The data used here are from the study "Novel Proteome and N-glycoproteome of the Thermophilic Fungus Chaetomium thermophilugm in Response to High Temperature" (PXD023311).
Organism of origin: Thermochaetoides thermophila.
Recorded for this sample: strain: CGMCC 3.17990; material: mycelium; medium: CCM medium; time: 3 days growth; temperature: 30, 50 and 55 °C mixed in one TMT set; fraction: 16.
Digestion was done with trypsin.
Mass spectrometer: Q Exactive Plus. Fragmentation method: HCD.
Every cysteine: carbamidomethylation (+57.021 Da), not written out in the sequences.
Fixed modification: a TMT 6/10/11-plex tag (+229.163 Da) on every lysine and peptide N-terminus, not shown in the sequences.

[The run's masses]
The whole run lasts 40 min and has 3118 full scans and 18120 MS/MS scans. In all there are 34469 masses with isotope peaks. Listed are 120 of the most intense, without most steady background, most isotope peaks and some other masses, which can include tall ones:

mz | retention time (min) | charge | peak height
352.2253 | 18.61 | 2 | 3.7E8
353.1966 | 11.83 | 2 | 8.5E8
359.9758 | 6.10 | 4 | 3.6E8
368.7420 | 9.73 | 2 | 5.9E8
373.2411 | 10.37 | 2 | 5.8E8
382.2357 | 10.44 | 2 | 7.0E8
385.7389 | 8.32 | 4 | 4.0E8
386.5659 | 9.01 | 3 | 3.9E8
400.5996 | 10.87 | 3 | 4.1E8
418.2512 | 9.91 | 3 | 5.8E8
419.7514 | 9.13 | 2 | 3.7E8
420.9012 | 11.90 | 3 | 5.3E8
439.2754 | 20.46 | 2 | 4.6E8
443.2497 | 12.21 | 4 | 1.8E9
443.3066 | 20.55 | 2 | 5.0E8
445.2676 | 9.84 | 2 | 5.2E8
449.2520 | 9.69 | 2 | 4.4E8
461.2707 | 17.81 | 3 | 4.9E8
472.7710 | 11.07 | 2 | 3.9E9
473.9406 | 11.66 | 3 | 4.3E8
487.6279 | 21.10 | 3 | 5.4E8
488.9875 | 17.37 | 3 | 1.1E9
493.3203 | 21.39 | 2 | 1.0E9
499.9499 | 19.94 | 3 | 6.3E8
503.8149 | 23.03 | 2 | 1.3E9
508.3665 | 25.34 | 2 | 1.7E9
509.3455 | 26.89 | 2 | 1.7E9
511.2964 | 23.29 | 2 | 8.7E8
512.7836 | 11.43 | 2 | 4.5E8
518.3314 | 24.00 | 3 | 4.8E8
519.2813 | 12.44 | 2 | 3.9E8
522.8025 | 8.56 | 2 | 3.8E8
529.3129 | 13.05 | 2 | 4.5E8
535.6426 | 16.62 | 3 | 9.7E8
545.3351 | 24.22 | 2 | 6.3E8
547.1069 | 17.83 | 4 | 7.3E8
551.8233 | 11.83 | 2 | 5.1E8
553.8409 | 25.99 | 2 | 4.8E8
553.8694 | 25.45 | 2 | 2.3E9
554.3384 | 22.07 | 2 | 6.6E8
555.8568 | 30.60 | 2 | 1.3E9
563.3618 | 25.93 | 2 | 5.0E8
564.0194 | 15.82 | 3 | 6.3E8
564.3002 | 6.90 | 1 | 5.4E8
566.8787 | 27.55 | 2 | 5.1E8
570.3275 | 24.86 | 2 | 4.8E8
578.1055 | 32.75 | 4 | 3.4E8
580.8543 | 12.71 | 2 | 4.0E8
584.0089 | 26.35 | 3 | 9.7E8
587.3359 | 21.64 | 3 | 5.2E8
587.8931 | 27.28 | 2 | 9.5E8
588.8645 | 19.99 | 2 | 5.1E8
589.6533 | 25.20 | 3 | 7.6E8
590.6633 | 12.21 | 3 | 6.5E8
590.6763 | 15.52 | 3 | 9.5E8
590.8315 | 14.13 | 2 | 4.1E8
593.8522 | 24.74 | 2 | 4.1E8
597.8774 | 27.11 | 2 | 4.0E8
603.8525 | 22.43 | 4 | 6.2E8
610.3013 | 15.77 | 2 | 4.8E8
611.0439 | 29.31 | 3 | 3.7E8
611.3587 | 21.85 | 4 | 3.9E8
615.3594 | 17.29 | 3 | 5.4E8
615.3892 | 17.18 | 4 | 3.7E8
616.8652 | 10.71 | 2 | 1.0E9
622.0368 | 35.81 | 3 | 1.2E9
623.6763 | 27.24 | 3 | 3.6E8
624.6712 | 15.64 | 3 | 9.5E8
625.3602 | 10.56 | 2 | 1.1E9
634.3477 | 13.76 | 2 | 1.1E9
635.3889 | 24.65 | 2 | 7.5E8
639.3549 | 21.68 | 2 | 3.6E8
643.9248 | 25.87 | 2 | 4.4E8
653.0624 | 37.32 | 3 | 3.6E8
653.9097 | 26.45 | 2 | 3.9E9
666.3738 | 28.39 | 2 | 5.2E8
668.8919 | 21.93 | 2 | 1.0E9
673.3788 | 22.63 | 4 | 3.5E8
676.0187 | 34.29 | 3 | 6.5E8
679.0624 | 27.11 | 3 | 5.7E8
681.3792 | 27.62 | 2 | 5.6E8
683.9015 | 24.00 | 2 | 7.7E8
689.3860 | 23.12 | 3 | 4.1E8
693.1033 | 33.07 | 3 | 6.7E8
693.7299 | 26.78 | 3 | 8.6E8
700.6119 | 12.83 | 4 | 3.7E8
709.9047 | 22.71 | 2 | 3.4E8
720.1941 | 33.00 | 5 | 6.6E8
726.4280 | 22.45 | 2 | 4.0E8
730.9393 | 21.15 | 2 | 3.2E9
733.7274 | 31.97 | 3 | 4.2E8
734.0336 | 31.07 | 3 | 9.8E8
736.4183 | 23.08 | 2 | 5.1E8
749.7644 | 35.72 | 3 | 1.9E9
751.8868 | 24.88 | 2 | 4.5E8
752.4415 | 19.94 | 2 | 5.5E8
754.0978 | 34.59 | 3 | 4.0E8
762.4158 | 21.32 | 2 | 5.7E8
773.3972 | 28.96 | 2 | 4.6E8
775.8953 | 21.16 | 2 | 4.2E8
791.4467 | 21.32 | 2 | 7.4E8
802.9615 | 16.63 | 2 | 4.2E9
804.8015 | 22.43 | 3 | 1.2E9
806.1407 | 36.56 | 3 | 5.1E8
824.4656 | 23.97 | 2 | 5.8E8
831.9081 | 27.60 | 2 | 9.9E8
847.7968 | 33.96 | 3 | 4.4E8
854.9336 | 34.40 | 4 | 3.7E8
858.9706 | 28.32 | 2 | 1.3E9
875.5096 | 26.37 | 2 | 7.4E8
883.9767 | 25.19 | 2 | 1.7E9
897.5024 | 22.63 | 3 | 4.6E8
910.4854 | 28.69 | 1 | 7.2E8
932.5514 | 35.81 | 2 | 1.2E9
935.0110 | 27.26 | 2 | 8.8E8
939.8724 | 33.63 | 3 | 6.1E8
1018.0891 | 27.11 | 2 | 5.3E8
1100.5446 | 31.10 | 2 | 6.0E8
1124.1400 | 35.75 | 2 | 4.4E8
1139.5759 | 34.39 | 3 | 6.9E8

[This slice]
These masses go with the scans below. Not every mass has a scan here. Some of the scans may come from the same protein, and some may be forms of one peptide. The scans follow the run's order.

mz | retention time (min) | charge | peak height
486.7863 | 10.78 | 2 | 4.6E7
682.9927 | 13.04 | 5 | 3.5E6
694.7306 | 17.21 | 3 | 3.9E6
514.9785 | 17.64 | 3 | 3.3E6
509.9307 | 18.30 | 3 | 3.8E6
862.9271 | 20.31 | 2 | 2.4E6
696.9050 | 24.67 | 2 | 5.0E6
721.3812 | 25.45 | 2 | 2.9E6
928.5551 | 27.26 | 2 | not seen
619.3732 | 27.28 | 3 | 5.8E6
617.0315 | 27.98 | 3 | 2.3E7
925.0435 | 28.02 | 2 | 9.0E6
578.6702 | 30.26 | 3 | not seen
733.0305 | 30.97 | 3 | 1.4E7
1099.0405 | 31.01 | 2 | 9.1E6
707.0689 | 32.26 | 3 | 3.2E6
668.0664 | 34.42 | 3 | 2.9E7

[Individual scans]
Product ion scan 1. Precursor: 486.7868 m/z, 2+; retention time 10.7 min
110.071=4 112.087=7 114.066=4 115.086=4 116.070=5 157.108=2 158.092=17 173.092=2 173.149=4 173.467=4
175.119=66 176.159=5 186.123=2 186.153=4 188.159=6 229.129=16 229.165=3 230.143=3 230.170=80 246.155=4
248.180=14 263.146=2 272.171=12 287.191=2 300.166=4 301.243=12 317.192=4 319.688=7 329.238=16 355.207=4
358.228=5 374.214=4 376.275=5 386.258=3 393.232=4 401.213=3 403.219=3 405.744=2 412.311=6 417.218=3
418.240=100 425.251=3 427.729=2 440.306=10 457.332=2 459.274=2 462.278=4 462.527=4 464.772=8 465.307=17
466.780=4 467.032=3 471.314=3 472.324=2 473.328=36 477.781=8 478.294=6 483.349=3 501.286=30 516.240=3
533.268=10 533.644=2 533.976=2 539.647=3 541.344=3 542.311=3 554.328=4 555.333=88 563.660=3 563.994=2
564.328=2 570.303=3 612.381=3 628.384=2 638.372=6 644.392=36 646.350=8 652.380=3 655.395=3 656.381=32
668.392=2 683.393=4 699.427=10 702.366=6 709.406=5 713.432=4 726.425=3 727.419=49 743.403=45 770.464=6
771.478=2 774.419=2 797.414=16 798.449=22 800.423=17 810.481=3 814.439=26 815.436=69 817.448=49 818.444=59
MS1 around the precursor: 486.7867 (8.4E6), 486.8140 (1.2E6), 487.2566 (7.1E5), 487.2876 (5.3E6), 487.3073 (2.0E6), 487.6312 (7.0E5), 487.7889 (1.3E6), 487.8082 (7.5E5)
Ions assigned: y1 = 175.119 | y2 = 246.155 | y3 = 317.192 | y4 = 418.240 | y5 = 533.268 | y6 = 646.350 | b2 = 440.306 | b3 = 555.333 | b4 = 656.381 | b5 = 727.419 | b6 = 798.449 | y1-H2O = 157.108 | y1-NH3 = 158.092 | y2-NH3 = 229.129 | y3-NH3 = 300.166 | y4-NH3 = 401.213 | y5-NH3 = 516.240 | b4-H2O = 638.372 | b5-H2O = 709.406 | a2 = 412.311 | a4 = 628.384 | a5 = 699.427 | a6 = 770.464 | parent-H2O++ = 477.781 | immonium R-NH3 = 112.087 | intact tag = 230.170
Candidate peptides:
1. PIDTAAR, probable, 90%

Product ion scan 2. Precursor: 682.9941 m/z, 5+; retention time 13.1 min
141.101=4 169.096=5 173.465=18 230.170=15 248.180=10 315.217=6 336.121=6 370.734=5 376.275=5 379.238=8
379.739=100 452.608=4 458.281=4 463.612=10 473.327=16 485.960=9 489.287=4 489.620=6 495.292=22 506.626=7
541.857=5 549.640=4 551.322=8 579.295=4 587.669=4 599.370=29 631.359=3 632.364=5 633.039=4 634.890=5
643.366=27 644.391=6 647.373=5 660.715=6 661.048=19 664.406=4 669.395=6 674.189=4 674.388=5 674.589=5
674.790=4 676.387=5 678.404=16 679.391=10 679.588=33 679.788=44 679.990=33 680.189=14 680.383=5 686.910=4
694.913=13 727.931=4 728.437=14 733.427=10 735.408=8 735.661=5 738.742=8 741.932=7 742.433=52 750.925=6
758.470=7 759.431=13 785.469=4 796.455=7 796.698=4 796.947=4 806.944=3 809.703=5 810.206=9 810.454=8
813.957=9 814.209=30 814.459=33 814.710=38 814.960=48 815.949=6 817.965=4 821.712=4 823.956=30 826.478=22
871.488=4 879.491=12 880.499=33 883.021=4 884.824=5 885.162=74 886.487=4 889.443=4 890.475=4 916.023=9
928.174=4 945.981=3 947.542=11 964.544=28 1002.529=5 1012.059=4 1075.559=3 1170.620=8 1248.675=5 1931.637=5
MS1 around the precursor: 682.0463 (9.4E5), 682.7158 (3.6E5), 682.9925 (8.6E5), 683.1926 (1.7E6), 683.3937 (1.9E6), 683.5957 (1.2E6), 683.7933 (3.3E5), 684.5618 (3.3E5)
Ions assigned: y1 = 376.275 | y2 = 473.327 | y3++ = 315.217 | y4 = 758.470 | y4++ = 379.739 | y7++ = 644.391 | y8++ = 694.913 | y8+++ = 463.612 | y9++ = 759.431 | y9+++ = 506.626 | y10++ = 823.956 | y10+++ = 549.640 | y11++ = 880.499 | y12++ = 916.023 | y13++ = 964.544 | y13+++ = 643.366 | y16+++ = 738.742 | b5++ = 541.857 | b6++ = 599.370 | b7++ = 634.890 | b8++ = 678.404 | b8+++ = 452.608 | b9++ = 742.433 | b9+++ = 495.292 | b11++ = 826.478 | b11+++ = 551.322 | b12++ = 883.021 | b13++ = 947.542 | b14++ = 1012.059 | b18+++ = 885.162 | b19+++ = 928.174 | y4-H2O++ = 370.734 | y9-NH3++ = 750.925 | y11-H2O++ = 871.488 | b8-H2O++ = 669.395 | b9-H2O++ = 733.427 | b11-NH3++ = 817.965 | parent-H2O^5 = 679.391 | parent-NH3^5 = 679.588 | internal-PA-CO = 141.101 | internal-PA = 169.096 | internal-TGKD = 631.359 | intact tag = 230.170 | parent-NH3^5 isotope = 679.788 | parent-NH3^5 2nd isotope = 679.990 | parent-NH3^5 3rd isotope = 680.189
Candidate peptides:
1. RKPLEDASQPALEETGKDERPK, secure, 99%
From: Uncharacterized protein (CTHT_0037280, G0S7X0, Chaetomium thermophilum)

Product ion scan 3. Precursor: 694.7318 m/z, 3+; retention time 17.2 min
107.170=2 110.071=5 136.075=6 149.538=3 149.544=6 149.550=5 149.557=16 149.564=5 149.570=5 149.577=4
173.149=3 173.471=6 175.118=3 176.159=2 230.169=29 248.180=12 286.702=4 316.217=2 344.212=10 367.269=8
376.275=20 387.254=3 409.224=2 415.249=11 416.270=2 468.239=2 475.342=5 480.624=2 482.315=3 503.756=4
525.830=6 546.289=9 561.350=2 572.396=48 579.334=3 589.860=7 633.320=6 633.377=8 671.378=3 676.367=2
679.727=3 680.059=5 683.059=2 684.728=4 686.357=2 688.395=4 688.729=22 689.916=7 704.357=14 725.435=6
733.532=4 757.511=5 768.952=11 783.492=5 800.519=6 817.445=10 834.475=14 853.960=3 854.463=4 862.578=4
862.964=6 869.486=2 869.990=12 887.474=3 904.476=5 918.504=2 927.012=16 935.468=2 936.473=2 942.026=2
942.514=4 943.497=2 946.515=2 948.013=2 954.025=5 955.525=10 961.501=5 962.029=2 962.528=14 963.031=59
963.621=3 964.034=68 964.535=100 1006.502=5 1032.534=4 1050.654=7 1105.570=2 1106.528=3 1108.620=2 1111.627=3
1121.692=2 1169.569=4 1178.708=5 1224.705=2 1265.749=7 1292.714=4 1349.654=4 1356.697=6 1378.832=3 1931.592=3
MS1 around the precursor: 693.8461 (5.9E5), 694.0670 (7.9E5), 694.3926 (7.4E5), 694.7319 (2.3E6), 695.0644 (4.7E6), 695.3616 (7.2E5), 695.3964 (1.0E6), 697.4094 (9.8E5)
Ions assigned: y1 = 376.275 | y2 = 733.532 | y2++ = 367.269 | y3 = 862.578 | y4 = 963.621 | y4++ = 482.315 | y5 = 1050.654 | y5++ = 525.830 | y6 = 1121.692 | y6++ = 561.350 | y7 = 1178.708 | y7++ = 589.860 | y8 = 1265.749 | y8++ = 633.377 | y9 = 1378.832 | y9++ = 689.916 | y10++ = 725.435 | y11++ = 768.952 | y12++ = 834.475 | y13++ = 869.990 | b1 = 344.212 | b2 = 415.249 | b3 = 546.289 | b4 = 633.320 | b5 = 704.357 | b6 = 817.445 | b7 = 904.476 | b8 = 961.501 | b9 = 1032.534 | b12 = 1349.654 | b13++ = 853.960 | a1 = 316.217 | a2 = 387.254 | a5 = 676.367 | parent-H2O+++ = 688.729 | intact tag = 230.169 | b13++ isotope = 854.463
Candidate peptides:
1. NAMSALSGASTEKK, secure, 99%
From: Nascent polypeptide-associated complex subunit alpha-like UBA domain-containing protein (CTHT_0058830, G0SCY6, Chaetomium thermophilum)

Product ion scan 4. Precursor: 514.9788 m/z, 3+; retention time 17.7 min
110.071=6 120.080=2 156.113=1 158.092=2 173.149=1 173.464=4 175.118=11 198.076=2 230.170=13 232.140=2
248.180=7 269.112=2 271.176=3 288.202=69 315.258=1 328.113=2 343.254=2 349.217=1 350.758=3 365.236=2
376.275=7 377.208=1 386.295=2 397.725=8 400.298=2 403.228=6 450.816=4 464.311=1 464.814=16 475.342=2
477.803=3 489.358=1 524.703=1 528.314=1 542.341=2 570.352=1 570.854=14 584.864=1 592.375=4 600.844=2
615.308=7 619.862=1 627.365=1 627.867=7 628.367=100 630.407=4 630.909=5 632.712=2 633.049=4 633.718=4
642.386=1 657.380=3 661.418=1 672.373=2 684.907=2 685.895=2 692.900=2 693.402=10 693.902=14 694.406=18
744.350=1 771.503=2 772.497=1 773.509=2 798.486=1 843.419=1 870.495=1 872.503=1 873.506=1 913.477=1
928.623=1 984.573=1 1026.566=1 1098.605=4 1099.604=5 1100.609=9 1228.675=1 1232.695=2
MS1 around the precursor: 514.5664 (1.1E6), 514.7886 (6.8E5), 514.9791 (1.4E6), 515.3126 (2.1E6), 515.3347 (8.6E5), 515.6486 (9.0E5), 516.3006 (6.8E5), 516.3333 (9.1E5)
Ions assigned: y1 = 175.118 | y2 = 288.202 | y3 = 403.228 | y5 = 615.308 | y6 = 744.350 | y7 = 843.419 | y8++ = 600.844 | b1 = 343.254 | b2++ = 350.758 | b3++ = 400.298 | b4 = 928.623 | b4++ = 464.814 | b6++ = 570.854 | b7++ = 628.367 | b8++ = 684.907 | y1-NH3 = 158.092 | y2-NH3 = 271.176 | a1 = 315.258 | internal-PDD = 328.113 | intact tag = 230.170
Candidate peptides:
1. LKVEPDDLR, secure, 99%
From: DNA-directed RNA polymerase subunit (CTHT_0045300, G0S9C1, Chaetomium thermophilum)

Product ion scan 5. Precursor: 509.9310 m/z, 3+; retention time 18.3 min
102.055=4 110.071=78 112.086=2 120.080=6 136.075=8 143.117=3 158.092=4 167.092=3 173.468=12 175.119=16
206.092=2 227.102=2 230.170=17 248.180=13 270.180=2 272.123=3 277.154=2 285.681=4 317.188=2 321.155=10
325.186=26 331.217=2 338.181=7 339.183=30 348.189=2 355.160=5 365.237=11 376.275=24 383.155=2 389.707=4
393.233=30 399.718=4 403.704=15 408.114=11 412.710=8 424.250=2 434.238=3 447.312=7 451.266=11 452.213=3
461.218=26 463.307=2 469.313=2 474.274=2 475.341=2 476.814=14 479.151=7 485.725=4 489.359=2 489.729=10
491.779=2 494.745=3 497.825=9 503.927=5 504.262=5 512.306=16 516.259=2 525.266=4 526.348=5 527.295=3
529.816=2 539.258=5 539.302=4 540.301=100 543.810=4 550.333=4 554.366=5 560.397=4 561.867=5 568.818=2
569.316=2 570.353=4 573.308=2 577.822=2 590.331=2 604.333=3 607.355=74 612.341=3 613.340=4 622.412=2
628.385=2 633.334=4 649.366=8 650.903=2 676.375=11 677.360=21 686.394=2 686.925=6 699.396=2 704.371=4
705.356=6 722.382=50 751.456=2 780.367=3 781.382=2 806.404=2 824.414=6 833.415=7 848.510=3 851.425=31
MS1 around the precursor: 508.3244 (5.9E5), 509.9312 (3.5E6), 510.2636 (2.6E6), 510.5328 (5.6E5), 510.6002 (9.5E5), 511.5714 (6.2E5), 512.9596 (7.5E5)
Ions assigned: y1 = 175.119 | y2 = 338.181 | y3 = 451.266 | y4 = 550.333 | y5 = 607.355 | y6 = 722.382 | y7 = 851.425 | y8++ = 494.745 | b1 = 393.233 | b2 = 540.301 | b3 = 677.360 | b3++ = 339.183 | b4 = 806.404 | b4++ = 403.704 | b5++ = 461.218 | b6++ = 489.729 | b7++ = 539.258 | y1-NH3 = 158.092 | y2-NH3 = 321.155 | y3-NH3 = 434.238 | y5-NH3 = 590.331 | y6-NH3 = 705.356 | y7-H2O = 833.415 | b5-H2O++ = 452.213 | a1 = 365.237 | a2 = 512.306 | a3 = 649.366 | parent-H2O+++ = 503.927 | internal-GVI = 270.180 | internal-N[+0.9840]GV = 272.123 | internal-IY = 277.154 | immonium E = 102.055 | immonium H = 110.071 | immonium R-NH3 = 112.086 | immonium F = 120.080 | immonium Y = 136.075 | intact tag = 230.170 | parent-H2O+++ isotope = 504.262
Candidate peptides:
1. YFHEN[+0.9840]GVIYR, secure, 99%
From: Protein kinase C-like (CTHT_0037100, G0S7P8, Chaetomium thermophilum)

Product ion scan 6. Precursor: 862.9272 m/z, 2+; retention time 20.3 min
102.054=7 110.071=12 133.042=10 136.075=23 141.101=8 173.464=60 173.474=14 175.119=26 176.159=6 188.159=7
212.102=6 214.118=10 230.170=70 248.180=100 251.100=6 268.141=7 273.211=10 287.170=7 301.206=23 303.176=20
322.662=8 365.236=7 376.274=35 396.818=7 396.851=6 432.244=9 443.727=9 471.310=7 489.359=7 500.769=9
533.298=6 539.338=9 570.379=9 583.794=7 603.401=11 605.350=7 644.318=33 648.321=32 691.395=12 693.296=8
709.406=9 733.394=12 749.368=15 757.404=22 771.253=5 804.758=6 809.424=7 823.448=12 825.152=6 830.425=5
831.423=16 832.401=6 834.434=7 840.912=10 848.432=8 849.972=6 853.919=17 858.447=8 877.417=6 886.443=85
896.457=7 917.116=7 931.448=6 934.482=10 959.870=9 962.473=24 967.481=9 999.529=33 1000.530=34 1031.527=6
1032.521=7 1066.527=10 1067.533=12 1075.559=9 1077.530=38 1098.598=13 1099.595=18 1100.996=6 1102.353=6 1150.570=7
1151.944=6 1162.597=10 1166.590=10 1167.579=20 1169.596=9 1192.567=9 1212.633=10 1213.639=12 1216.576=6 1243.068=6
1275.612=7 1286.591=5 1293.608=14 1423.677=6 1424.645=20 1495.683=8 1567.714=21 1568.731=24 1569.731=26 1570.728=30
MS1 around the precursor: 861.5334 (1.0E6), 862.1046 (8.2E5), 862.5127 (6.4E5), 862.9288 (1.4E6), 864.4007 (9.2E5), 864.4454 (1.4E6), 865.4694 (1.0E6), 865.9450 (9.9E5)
Ions assigned: y1 = 175.119 | y2 = 303.176 | y7 = 877.417 | y9 = 1077.530 | y10 = 1192.567 | y11 = 1293.608 | y12 = 1424.645 | b1 = 301.206 | b2 = 432.244 | b3 = 533.298 | b4 = 648.321 | b5 = 749.368 | b6 = 848.432 | b7 = 962.473 | b8 = 1075.559 | b9 = 1162.597 | b6-H2O = 830.425 | b10-H2O = 1275.612 | a1 = 273.211 | a7 = 934.482 | parent-H2O++ = 853.919 | immonium E = 102.054 | intact tag = 230.170
Candidate peptides:
1. AMTDTVNLSMEQR, secure, 99%
From: non-specific serine/threonine protein kinase (CTHT_0025530, G0S601, Chaetomium thermophilum)

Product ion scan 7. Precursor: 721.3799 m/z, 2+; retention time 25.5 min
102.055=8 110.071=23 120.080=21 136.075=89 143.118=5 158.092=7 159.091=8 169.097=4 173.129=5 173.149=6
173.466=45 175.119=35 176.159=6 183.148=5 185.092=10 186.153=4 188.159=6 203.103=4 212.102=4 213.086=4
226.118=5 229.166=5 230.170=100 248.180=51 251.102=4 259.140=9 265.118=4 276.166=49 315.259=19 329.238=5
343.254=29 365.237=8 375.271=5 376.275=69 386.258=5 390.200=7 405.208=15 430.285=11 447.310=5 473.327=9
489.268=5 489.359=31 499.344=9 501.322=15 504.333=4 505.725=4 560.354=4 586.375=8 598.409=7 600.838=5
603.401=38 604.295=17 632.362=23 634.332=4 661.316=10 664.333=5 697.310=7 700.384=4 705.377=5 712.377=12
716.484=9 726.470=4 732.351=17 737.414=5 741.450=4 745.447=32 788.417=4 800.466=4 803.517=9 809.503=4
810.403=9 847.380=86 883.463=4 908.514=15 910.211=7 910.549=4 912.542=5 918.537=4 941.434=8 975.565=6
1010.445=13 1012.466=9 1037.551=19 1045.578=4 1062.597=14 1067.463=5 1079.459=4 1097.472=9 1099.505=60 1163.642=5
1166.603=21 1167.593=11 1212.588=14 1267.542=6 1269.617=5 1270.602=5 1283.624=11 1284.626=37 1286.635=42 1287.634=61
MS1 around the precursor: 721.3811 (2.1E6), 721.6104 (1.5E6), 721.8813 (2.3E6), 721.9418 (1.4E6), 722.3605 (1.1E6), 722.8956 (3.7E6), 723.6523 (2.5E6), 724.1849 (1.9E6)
Ions assigned: y1 = 175.119 | y2 = 276.166 | y3 = 405.208 | y5 = 697.310 | y6 = 810.403 | y7 = 941.434 | y8 = 1012.466 | y9 = 1099.505 | b1 = 343.254 | b2 = 430.285 | b3 = 501.322 | b4 = 632.362 | b5 = 745.447 | b6 = 908.514 | b7 = 1037.551 | b8 = 1166.603 | y1-NH3 = 158.092 | y2-NH3 = 259.140 | a1 = 315.259 | a3 = 473.327 | parent-H2O++ = 712.377 | immonium E = 102.055 | immonium Y = 136.075 | intact tag = 230.170
Candidate peptides:
1. ISAMIYEETR, secure, 99%
From: Histone H4 (CTHT_0002990, G0RZH6, Chaetomium thermophilum)

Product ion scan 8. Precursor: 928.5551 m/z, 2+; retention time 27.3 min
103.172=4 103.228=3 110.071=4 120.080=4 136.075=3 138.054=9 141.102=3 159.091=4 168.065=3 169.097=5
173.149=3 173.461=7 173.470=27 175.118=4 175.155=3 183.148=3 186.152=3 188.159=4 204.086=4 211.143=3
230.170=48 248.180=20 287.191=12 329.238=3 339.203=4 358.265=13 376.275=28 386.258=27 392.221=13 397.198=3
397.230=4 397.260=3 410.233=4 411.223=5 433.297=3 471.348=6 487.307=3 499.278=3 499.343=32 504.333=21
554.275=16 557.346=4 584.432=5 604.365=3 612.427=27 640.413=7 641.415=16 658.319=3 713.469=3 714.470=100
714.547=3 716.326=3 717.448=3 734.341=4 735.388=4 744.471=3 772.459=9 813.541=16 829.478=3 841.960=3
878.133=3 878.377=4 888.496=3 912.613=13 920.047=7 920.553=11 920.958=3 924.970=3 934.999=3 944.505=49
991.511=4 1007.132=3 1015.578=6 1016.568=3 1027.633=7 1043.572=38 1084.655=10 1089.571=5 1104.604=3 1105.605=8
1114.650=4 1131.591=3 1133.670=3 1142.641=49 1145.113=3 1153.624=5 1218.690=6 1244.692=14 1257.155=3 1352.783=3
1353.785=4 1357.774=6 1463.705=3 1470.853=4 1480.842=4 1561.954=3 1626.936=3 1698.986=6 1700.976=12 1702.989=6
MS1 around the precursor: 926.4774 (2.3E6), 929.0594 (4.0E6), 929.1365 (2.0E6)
Ions assigned: y1 = 376.275 | y2 = 504.333 | y4 = 714.470 | y5 = 813.541 | y6 = 912.613 | y7 = 1027.633 | y8 = 1084.655 | y9 = 1244.692 | y10 = 1357.774 | y11 = 1470.853 | b1 = 287.191 | b2 = 386.258 | b3 = 499.343 | b4 = 612.427 | b5 = 772.459 | b6 = 829.478 | b7 = 944.505 | b8 = 1043.572 | b9 = 1142.641 | b11 = 1352.783 | b12 = 1480.842 | y2-NH3 = 487.307 | a2 = 358.265 | a3 = 471.348 | a4 = 584.432 | a8 = 1015.578 | a9 = 1114.650 | parent-NH3++ = 920.047 | internal-PI-CO = 183.148 | internal-PI = 211.143 | internal-PIQ = 339.203 | internal-DVVP = 411.223 | intact tag = 230.170 | parent-NH3++ isotope = 920.553 | b11 isotope = 1353.785
Candidate peptides:
1. GVLLCGDVVPIQK, secure, 99%
From: non-specific serine/threonine protein kinase (CTHT_0025530, G0S601, Chaetomium thermophilum)

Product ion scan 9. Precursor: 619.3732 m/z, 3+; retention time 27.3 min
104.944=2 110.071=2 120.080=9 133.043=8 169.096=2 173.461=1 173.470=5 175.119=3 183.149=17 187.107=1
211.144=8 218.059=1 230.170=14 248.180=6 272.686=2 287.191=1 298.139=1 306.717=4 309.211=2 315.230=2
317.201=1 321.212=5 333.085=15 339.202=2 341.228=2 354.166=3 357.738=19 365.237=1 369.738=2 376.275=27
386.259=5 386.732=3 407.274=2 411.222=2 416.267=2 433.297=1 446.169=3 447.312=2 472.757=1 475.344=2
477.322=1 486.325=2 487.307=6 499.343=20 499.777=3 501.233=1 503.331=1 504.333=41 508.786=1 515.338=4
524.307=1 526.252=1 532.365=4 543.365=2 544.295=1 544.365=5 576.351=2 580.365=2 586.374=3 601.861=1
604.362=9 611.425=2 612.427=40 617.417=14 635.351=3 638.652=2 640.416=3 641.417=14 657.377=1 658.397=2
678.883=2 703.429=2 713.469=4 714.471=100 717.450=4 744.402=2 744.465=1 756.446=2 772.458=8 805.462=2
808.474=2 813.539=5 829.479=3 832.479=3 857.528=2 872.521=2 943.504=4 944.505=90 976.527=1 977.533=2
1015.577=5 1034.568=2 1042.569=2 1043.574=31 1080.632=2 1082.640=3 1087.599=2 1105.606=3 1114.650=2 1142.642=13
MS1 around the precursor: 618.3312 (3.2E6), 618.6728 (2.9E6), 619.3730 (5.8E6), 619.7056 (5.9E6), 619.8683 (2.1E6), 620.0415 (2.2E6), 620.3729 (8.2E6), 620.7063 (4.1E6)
The same neutral mass as scan 8, at another charge and at about the same time. Recurring here: that scan's b6, b7, b8, b9, y1, y2, y4 and y5.
Ions assigned: y1 = 376.275 | y2 = 504.333 | y3 = 617.417 | y3++ = 309.211 | y4 = 714.471 | y4++ = 357.738 | y5 = 813.539 | y5++ = 407.274 | b1 = 287.191 | b2 = 386.259 | b3 = 499.343 | b4 = 612.427 | b5 = 772.458 | b6 = 829.479 | b7 = 944.505 | b8 = 1043.574 | b9 = 1142.642 | y2-H2O = 486.325 | y2-NH3 = 487.307 | a5 = 744.465 | a8 = 1015.577 | a9 = 1114.650 | internal-PI-CO = 183.149 | internal-PI = 211.144 | internal-CG = 218.059 | internal-CGD = 333.085 | internal-PIQ = 339.202 | internal-DVVP = 411.222 | internal-LCGD = 446.169 | immonium C(cam) = 133.043 | intact tag = 230.170
Candidate peptides:
1. GVLLCGDVVPIQK, secure, 99%
From: non-specific serine/threonine protein kinase (CTHT_0025530, G0S601, Chaetomium thermophilum)
Likely co-fragmented peptide: SVVAQFDFTDEQVNQGVK (4+, m/z 618.08): b2 = 416.267 | y2 = 475.344 | b3 = 515.338 | y3 = 532.365 | b4 = 586.374 | b7 = 976.527

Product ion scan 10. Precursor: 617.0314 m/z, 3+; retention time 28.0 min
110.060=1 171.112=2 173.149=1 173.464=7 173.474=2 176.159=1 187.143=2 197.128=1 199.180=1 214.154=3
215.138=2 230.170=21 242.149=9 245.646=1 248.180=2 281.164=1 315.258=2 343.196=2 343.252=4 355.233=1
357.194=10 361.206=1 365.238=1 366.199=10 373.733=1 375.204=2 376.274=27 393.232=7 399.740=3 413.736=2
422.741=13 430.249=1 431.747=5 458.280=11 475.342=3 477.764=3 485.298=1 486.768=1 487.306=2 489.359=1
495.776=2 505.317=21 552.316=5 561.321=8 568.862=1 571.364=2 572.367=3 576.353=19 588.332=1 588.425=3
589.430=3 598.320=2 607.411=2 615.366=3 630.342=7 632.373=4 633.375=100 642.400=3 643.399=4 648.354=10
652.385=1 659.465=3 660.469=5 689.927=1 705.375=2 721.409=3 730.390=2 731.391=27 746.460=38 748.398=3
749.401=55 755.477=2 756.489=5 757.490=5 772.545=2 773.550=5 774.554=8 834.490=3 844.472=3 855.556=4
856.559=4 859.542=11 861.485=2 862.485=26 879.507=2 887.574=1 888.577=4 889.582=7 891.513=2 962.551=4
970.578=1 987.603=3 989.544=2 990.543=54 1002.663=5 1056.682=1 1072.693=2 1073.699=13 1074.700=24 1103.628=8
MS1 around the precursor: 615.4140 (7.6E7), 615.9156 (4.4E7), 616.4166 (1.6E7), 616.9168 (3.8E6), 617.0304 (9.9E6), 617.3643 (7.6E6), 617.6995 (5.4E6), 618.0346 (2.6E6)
Ions assigned: y1 = 376.274 | y2 = 505.317 | y3 = 576.353 | y4 = 633.375 | y5 = 746.460 | y5++ = 373.733 | y6 = 859.542 | y7 = 987.603 | b1 = 393.232 | b3 = 561.321 | b4 = 648.354 | b5 = 749.401 | b6 = 862.485 | b7 = 990.543 | b8 = 1103.628 | y2-H2O = 487.306 | y4-H2O = 615.366 | y7-NH3 = 970.578 | y7-H2O++ = 485.298 | b4-H2O = 630.342 | b5-H2O = 731.391 | b6-H2O = 844.472 | a1 = 365.238 | a5 = 721.409 | a6 = 834.490 | a7 = 962.551 | internal-LG = 171.112 | internal-TL-CO = 187.143 | internal-TL-H2O = 197.128 | internal-LQ-CO = 214.154 | internal-TL = 215.138 | internal-LQ = 242.149 | internal-TLQ = 343.196 | internal-LQI = 355.233 | internal-PASTLQ = 598.320 | intact tag = 230.170
Candidate peptides:
1. YPASTLQILGAEK, secure, 99%
From: Nucleolar protein 56 (CTHT_0018510, G0S2U4, Chaetomium thermophilum)

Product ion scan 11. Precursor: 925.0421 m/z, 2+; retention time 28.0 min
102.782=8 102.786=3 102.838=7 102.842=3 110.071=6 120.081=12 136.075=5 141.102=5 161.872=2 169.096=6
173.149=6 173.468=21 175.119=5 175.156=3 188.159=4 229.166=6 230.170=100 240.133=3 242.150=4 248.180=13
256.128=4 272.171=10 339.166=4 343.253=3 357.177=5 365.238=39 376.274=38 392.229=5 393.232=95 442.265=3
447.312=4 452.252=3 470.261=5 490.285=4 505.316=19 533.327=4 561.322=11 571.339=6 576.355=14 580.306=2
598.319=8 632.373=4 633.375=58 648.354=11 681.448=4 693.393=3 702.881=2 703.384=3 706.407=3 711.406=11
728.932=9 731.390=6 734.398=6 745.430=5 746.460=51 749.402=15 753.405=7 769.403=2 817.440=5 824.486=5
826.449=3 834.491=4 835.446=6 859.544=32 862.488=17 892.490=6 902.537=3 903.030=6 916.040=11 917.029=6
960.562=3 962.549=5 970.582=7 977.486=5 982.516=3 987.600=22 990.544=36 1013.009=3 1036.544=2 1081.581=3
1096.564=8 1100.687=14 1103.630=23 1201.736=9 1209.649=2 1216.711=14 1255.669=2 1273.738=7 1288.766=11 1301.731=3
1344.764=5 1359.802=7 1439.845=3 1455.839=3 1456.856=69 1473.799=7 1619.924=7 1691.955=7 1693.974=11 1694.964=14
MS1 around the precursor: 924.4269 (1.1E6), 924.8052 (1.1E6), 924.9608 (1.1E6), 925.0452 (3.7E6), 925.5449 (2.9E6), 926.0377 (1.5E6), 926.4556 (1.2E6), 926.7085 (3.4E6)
The same neutral mass as scan 10, at another charge and at about the same time. Recurring here: that scan's b8, y1, y2, y3, y4, y5, y6 and y7.
Ions assigned: y1 = 376.274 | y2 = 505.316 | y3 = 576.355 | y4 = 633.375 | y5 = 746.460 | y6 = 859.544 | y7 = 987.600 | y8 = 1100.687 | y9 = 1201.736 | y10 = 1288.766 | y11 = 1359.802 | y12 = 1456.856 | y12++ = 728.932 | b1 = 393.232 | b2 = 490.285 | b3 = 561.322 | b4 = 648.354 | b5 = 749.402 | b6 = 862.488 | b7 = 990.544 | b8 = 1103.630 | b9 = 1216.711 | b10 = 1273.738 | b11 = 1344.764 | y7-NH3 = 970.582 | b5-H2O = 731.390 | a1 = 365.238 | a3 = 533.327 | a6 = 834.491 | a7 = 962.549 | parent-H2O++ = 916.040 | internal-PA-CO = 141.102 | internal-PA = 169.096 | internal-LQ = 242.150 | internal-PAS = 256.128 | internal-PAST = 357.177 | internal-PASTL = 470.261 | internal-PASTLQ = 598.319 | immonium Y = 136.075 | intact tag = 230.170
Candidate peptides:
1. YPASTLQILGAEK, secure, 99%
From: Nucleolar protein 56 (CTHT_0018510, G0S2U4, Chaetomium thermophilum)

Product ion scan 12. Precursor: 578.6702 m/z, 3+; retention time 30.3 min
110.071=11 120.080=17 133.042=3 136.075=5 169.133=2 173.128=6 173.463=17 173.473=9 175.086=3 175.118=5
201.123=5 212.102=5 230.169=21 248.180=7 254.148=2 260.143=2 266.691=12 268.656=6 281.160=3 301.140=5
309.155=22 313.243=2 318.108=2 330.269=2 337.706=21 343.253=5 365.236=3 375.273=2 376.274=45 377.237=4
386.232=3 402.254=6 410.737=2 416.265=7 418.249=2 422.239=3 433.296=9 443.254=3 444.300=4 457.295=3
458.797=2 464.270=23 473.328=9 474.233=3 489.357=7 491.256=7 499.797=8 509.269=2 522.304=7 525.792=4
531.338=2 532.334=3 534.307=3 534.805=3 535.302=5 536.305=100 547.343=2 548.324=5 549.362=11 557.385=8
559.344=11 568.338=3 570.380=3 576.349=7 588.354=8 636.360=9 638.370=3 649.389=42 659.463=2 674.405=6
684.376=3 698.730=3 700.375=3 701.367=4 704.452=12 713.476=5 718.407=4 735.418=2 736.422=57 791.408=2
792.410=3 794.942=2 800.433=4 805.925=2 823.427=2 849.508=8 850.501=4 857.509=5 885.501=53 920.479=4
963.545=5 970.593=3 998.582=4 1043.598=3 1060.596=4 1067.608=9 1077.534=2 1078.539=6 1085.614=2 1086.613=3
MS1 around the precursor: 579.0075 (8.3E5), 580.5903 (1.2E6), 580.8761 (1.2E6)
Ions assigned: y1 = 376.274 | y2 = 536.305 | y2++ = 268.656 | y3 = 649.389 | y4 = 736.422 | y5 = 849.508 | y6 = 963.545 | y7 = 1060.596 | b1 = 377.237 | b2 = 464.270 | b4 = 674.405 | b6 = 885.501 | b7 = 998.582 | b8 = 1085.614 | y2-NH3++ = 260.143 | y4-H2O = 718.407 | b3-H2O = 559.344 | b8-H2O = 1067.608 | a3 = 549.362 | a6 = 857.509 | a7 = 970.593 | internal-SL-CO = 173.128 | internal-SL = 201.123 | internal-PN = 212.102 | internal-PPN = 309.155 | internal-LPPN = 422.239 | internal-LSLC = 474.233 | internal-PPNLS = 509.269 | immonium F = 120.080 | immonium C(cam) = 133.042 | intact tag = 230.169 | b8 isotope = 1086.613
Candidate peptides:
1. FSLPPNLSLCK, secure, 99%
From: Kynurenine formamidase (CTHT_0015770, G0S228, Chaetomium thermophilum)

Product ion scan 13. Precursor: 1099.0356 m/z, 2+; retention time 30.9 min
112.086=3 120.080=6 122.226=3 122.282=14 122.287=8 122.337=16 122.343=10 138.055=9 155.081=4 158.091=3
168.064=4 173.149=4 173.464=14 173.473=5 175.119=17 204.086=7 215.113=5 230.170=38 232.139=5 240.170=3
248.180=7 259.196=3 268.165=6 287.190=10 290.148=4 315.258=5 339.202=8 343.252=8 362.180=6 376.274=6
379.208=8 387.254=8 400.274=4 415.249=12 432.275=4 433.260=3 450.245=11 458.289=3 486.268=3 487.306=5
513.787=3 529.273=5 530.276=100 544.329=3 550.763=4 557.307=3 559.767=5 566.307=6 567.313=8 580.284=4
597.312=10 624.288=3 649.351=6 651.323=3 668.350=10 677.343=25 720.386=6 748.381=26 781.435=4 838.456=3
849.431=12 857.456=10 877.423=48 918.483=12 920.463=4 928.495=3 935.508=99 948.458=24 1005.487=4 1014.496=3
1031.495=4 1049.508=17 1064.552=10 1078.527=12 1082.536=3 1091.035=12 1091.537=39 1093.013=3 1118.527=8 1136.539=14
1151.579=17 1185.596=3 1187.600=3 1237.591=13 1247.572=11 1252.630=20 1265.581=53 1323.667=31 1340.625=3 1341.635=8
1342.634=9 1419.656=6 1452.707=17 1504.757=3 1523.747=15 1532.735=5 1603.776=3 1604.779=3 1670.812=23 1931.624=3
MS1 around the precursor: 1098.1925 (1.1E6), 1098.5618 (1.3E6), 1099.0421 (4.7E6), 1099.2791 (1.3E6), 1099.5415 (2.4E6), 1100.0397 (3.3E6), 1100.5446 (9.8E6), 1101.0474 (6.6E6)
Ions assigned: y1 = 175.119 | y4 = 566.307 | y11 = 1340.625 | b1 = 343.252 | b2 = 400.274 | b3 = 487.306 | b4 = 544.329 | b7 = 857.456 | b8 = 928.495 | b10 = 1185.596 | y1-NH3 = 158.091 | y5-H2O = 677.343 | a1 = 315.258 | immonium R-NH3 = 112.086 | immonium F = 120.080 | intact tag = 230.170
Candidate peptides:
1. LGSGPTDAQEVMSEPFFR, probable, 90%
From: Protein kinase C-like (CTHT_0037100, G0S7P8, Chaetomium thermophilum)

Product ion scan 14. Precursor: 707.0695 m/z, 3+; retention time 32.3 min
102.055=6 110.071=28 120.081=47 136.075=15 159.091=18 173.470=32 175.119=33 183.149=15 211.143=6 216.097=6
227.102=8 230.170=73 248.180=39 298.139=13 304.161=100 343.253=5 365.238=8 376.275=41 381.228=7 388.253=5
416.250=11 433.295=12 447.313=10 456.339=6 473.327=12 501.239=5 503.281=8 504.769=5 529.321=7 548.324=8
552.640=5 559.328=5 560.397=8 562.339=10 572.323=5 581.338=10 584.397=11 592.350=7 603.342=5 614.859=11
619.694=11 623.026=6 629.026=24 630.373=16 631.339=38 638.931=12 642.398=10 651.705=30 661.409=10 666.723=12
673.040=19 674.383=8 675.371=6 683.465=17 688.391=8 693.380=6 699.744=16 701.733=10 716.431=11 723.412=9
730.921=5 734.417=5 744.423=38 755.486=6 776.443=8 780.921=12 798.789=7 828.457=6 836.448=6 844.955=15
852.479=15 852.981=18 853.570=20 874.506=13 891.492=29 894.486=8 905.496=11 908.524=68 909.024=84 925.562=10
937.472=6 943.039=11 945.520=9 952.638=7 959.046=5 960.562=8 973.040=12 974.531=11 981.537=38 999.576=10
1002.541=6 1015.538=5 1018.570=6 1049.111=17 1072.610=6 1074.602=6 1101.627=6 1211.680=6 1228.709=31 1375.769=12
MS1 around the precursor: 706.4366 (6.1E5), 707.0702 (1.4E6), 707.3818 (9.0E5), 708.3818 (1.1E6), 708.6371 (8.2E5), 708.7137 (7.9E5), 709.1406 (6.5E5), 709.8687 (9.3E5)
Ions assigned: y1 = 175.119 | y2 = 304.161 | y4 = 776.443 | y6 = 1018.570 | y8 = 1228.709 | y8++ = 614.859 | y9 = 1375.769 | y9++ = 688.391 | y12++ = 852.479 | b1 = 416.250 | b2 = 503.281 | b3 = 631.339 | b4 = 744.423 | b5 = 891.492 | b7 = 1101.627 | b11++ = 908.524 | b12++ = 973.040 | y8-NH3 = 1211.680 | a1 = 388.253 | a3 = 603.342 | a4 = 716.431 | immonium E = 102.055 | immonium F = 120.081 | immonium W = 159.091 | intact tag = 230.170 | y12++ isotope = 852.981 | b11++ isotope = 909.024
Candidate peptides:
1. WSQIFPLIEKDER, secure, 99%
From: Uncharacterized protein (CTHT_0059960, G0SEW7, Chaetomium thermophilum)

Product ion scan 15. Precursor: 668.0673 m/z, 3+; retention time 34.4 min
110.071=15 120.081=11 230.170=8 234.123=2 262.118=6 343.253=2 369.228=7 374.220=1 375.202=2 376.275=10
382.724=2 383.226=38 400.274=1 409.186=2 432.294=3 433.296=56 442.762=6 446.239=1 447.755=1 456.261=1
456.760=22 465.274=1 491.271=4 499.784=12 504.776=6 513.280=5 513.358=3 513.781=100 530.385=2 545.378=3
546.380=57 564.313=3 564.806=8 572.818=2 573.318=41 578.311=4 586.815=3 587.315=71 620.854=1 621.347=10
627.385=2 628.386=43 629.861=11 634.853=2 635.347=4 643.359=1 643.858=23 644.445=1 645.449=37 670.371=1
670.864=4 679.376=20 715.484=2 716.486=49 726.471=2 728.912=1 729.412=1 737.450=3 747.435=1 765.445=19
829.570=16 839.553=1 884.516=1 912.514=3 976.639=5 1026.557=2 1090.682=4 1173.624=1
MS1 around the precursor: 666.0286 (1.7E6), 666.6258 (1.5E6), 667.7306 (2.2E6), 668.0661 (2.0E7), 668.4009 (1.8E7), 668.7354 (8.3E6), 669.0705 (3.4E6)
Ions assigned: y1 = 376.275 | y2 = 433.296 | y3 = 546.380 | y4 = 645.449 | y5 = 716.486 | y6 = 829.570 | y7 = 976.639 | y8 = 1090.682 | b1 = 343.253 | b2 = 400.274 | b3 = 513.358 | b4 = 628.386 | b5 = 765.445 | b5++ = 383.226 | b6 = 912.514 | b6++ = 456.760 | b7 = 1026.557 | b7++ = 513.781 | b8 = 1173.624 | b8++ = 587.315 | b9++ = 643.858 | b10++ = 679.376 | b11++ = 728.912 | b5-H2O = 747.435 | b5-H2O++ = 374.220 | b6-H2O++ = 447.755 | b7-H2O++ = 504.776 | b8-H2O++ = 578.311 | b9-H2O++ = 634.853 | b9-NH3++ = 635.347 | b10-H2O++ = 670.371 | b10-NH3++ = 670.864 | a5 = 737.450 | a6 = 884.516 | internal-FN-CO = 234.123 | internal-FN = 262.118 | internal-NFL = 375.202 | internal-FNF = 409.186 | internal-NFLA = 446.239 | immonium H = 110.071 | immonium F = 120.081 | intact tag = 230.170 | b11++ isotope = 729.412
Candidate peptides:
1. IGLDHFNFLAVLGK, secure, 99%
From: Protein kinase C-like (CTHT_0037100, G0S7P8, Chaetomium thermophilum)

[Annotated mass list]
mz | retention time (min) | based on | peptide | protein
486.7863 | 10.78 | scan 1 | PIDTAAR | -
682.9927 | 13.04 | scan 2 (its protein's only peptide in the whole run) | RKPLEDASQPALEETGKDERPK | Uncharacterized protein (G0S7X0) (rests on one peptide)
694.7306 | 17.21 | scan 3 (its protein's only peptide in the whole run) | NAMSALSGASTEKK | Nascent polypeptide-associated complex subunit alpha-like UBA domain-containing protein (G0SCY6) (rests on one peptide)
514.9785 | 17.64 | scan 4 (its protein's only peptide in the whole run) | LKVEPDDLR | DNA-directed RNA polymerase subunit (G0S9C1) (rests on one peptide)
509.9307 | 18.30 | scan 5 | YFHEN[+0.9840]GVIYR | Protein kinase C-like (G0S7P8)
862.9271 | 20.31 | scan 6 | AMTDTVNLSMEQR | non-specific serine/threonine protein kinase (G0S601)
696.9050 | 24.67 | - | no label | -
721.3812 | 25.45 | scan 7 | ISAMIYEETR | Histone H4 (G0RZH6)
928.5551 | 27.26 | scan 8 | GVLLCGDVVPIQK | non-specific serine/threonine protein kinase (G0S601)
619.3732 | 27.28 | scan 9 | GVLLCGDVVPIQK | non-specific serine/threonine protein kinase (G0S601)
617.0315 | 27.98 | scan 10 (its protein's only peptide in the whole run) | YPASTLQILGAEK | Nucleolar protein 56 (G0S2U4) (rests on one peptide)
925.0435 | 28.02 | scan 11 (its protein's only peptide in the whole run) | YPASTLQILGAEK | Nucleolar protein 56 (G0S2U4) (rests on one peptide)
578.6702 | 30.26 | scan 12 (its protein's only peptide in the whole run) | FSLPPNLSLCK | Kynurenine formamidase (G0S228) (rests on one peptide)
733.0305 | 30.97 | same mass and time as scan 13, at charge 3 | LGSGPTDAQEVMSEPFFR | Protein kinase C-like (G0S7P8)
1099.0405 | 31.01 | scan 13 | LGSGPTDAQEVMSEPFFR | Protein kinase C-like (G0S7P8)
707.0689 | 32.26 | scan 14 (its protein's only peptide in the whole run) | WSQIFPLIEKDER | Uncharacterized protein (G0SEW7) (rests on one peptide)
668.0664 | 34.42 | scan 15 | IGLDHFNFLAVLGK | Protein kinase C-like (G0S7P8)

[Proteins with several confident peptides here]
- Scans 5, 13 and 15: 3 peptides of Protein kinase C-like (CTHT_0037100, G0S7P8, Chaetomium thermophilum). These scans cover residues 816-829, 936-945 and 1064-1081 of its 1147 residues.
- Scans 6, 8 and 9: 2 peptides of non-specific serine/threonine protein kinase (CTHT_0025530, G0S601, Chaetomium thermophilum). These scans cover residues 364-376 and 561-573 of its 1260 residues.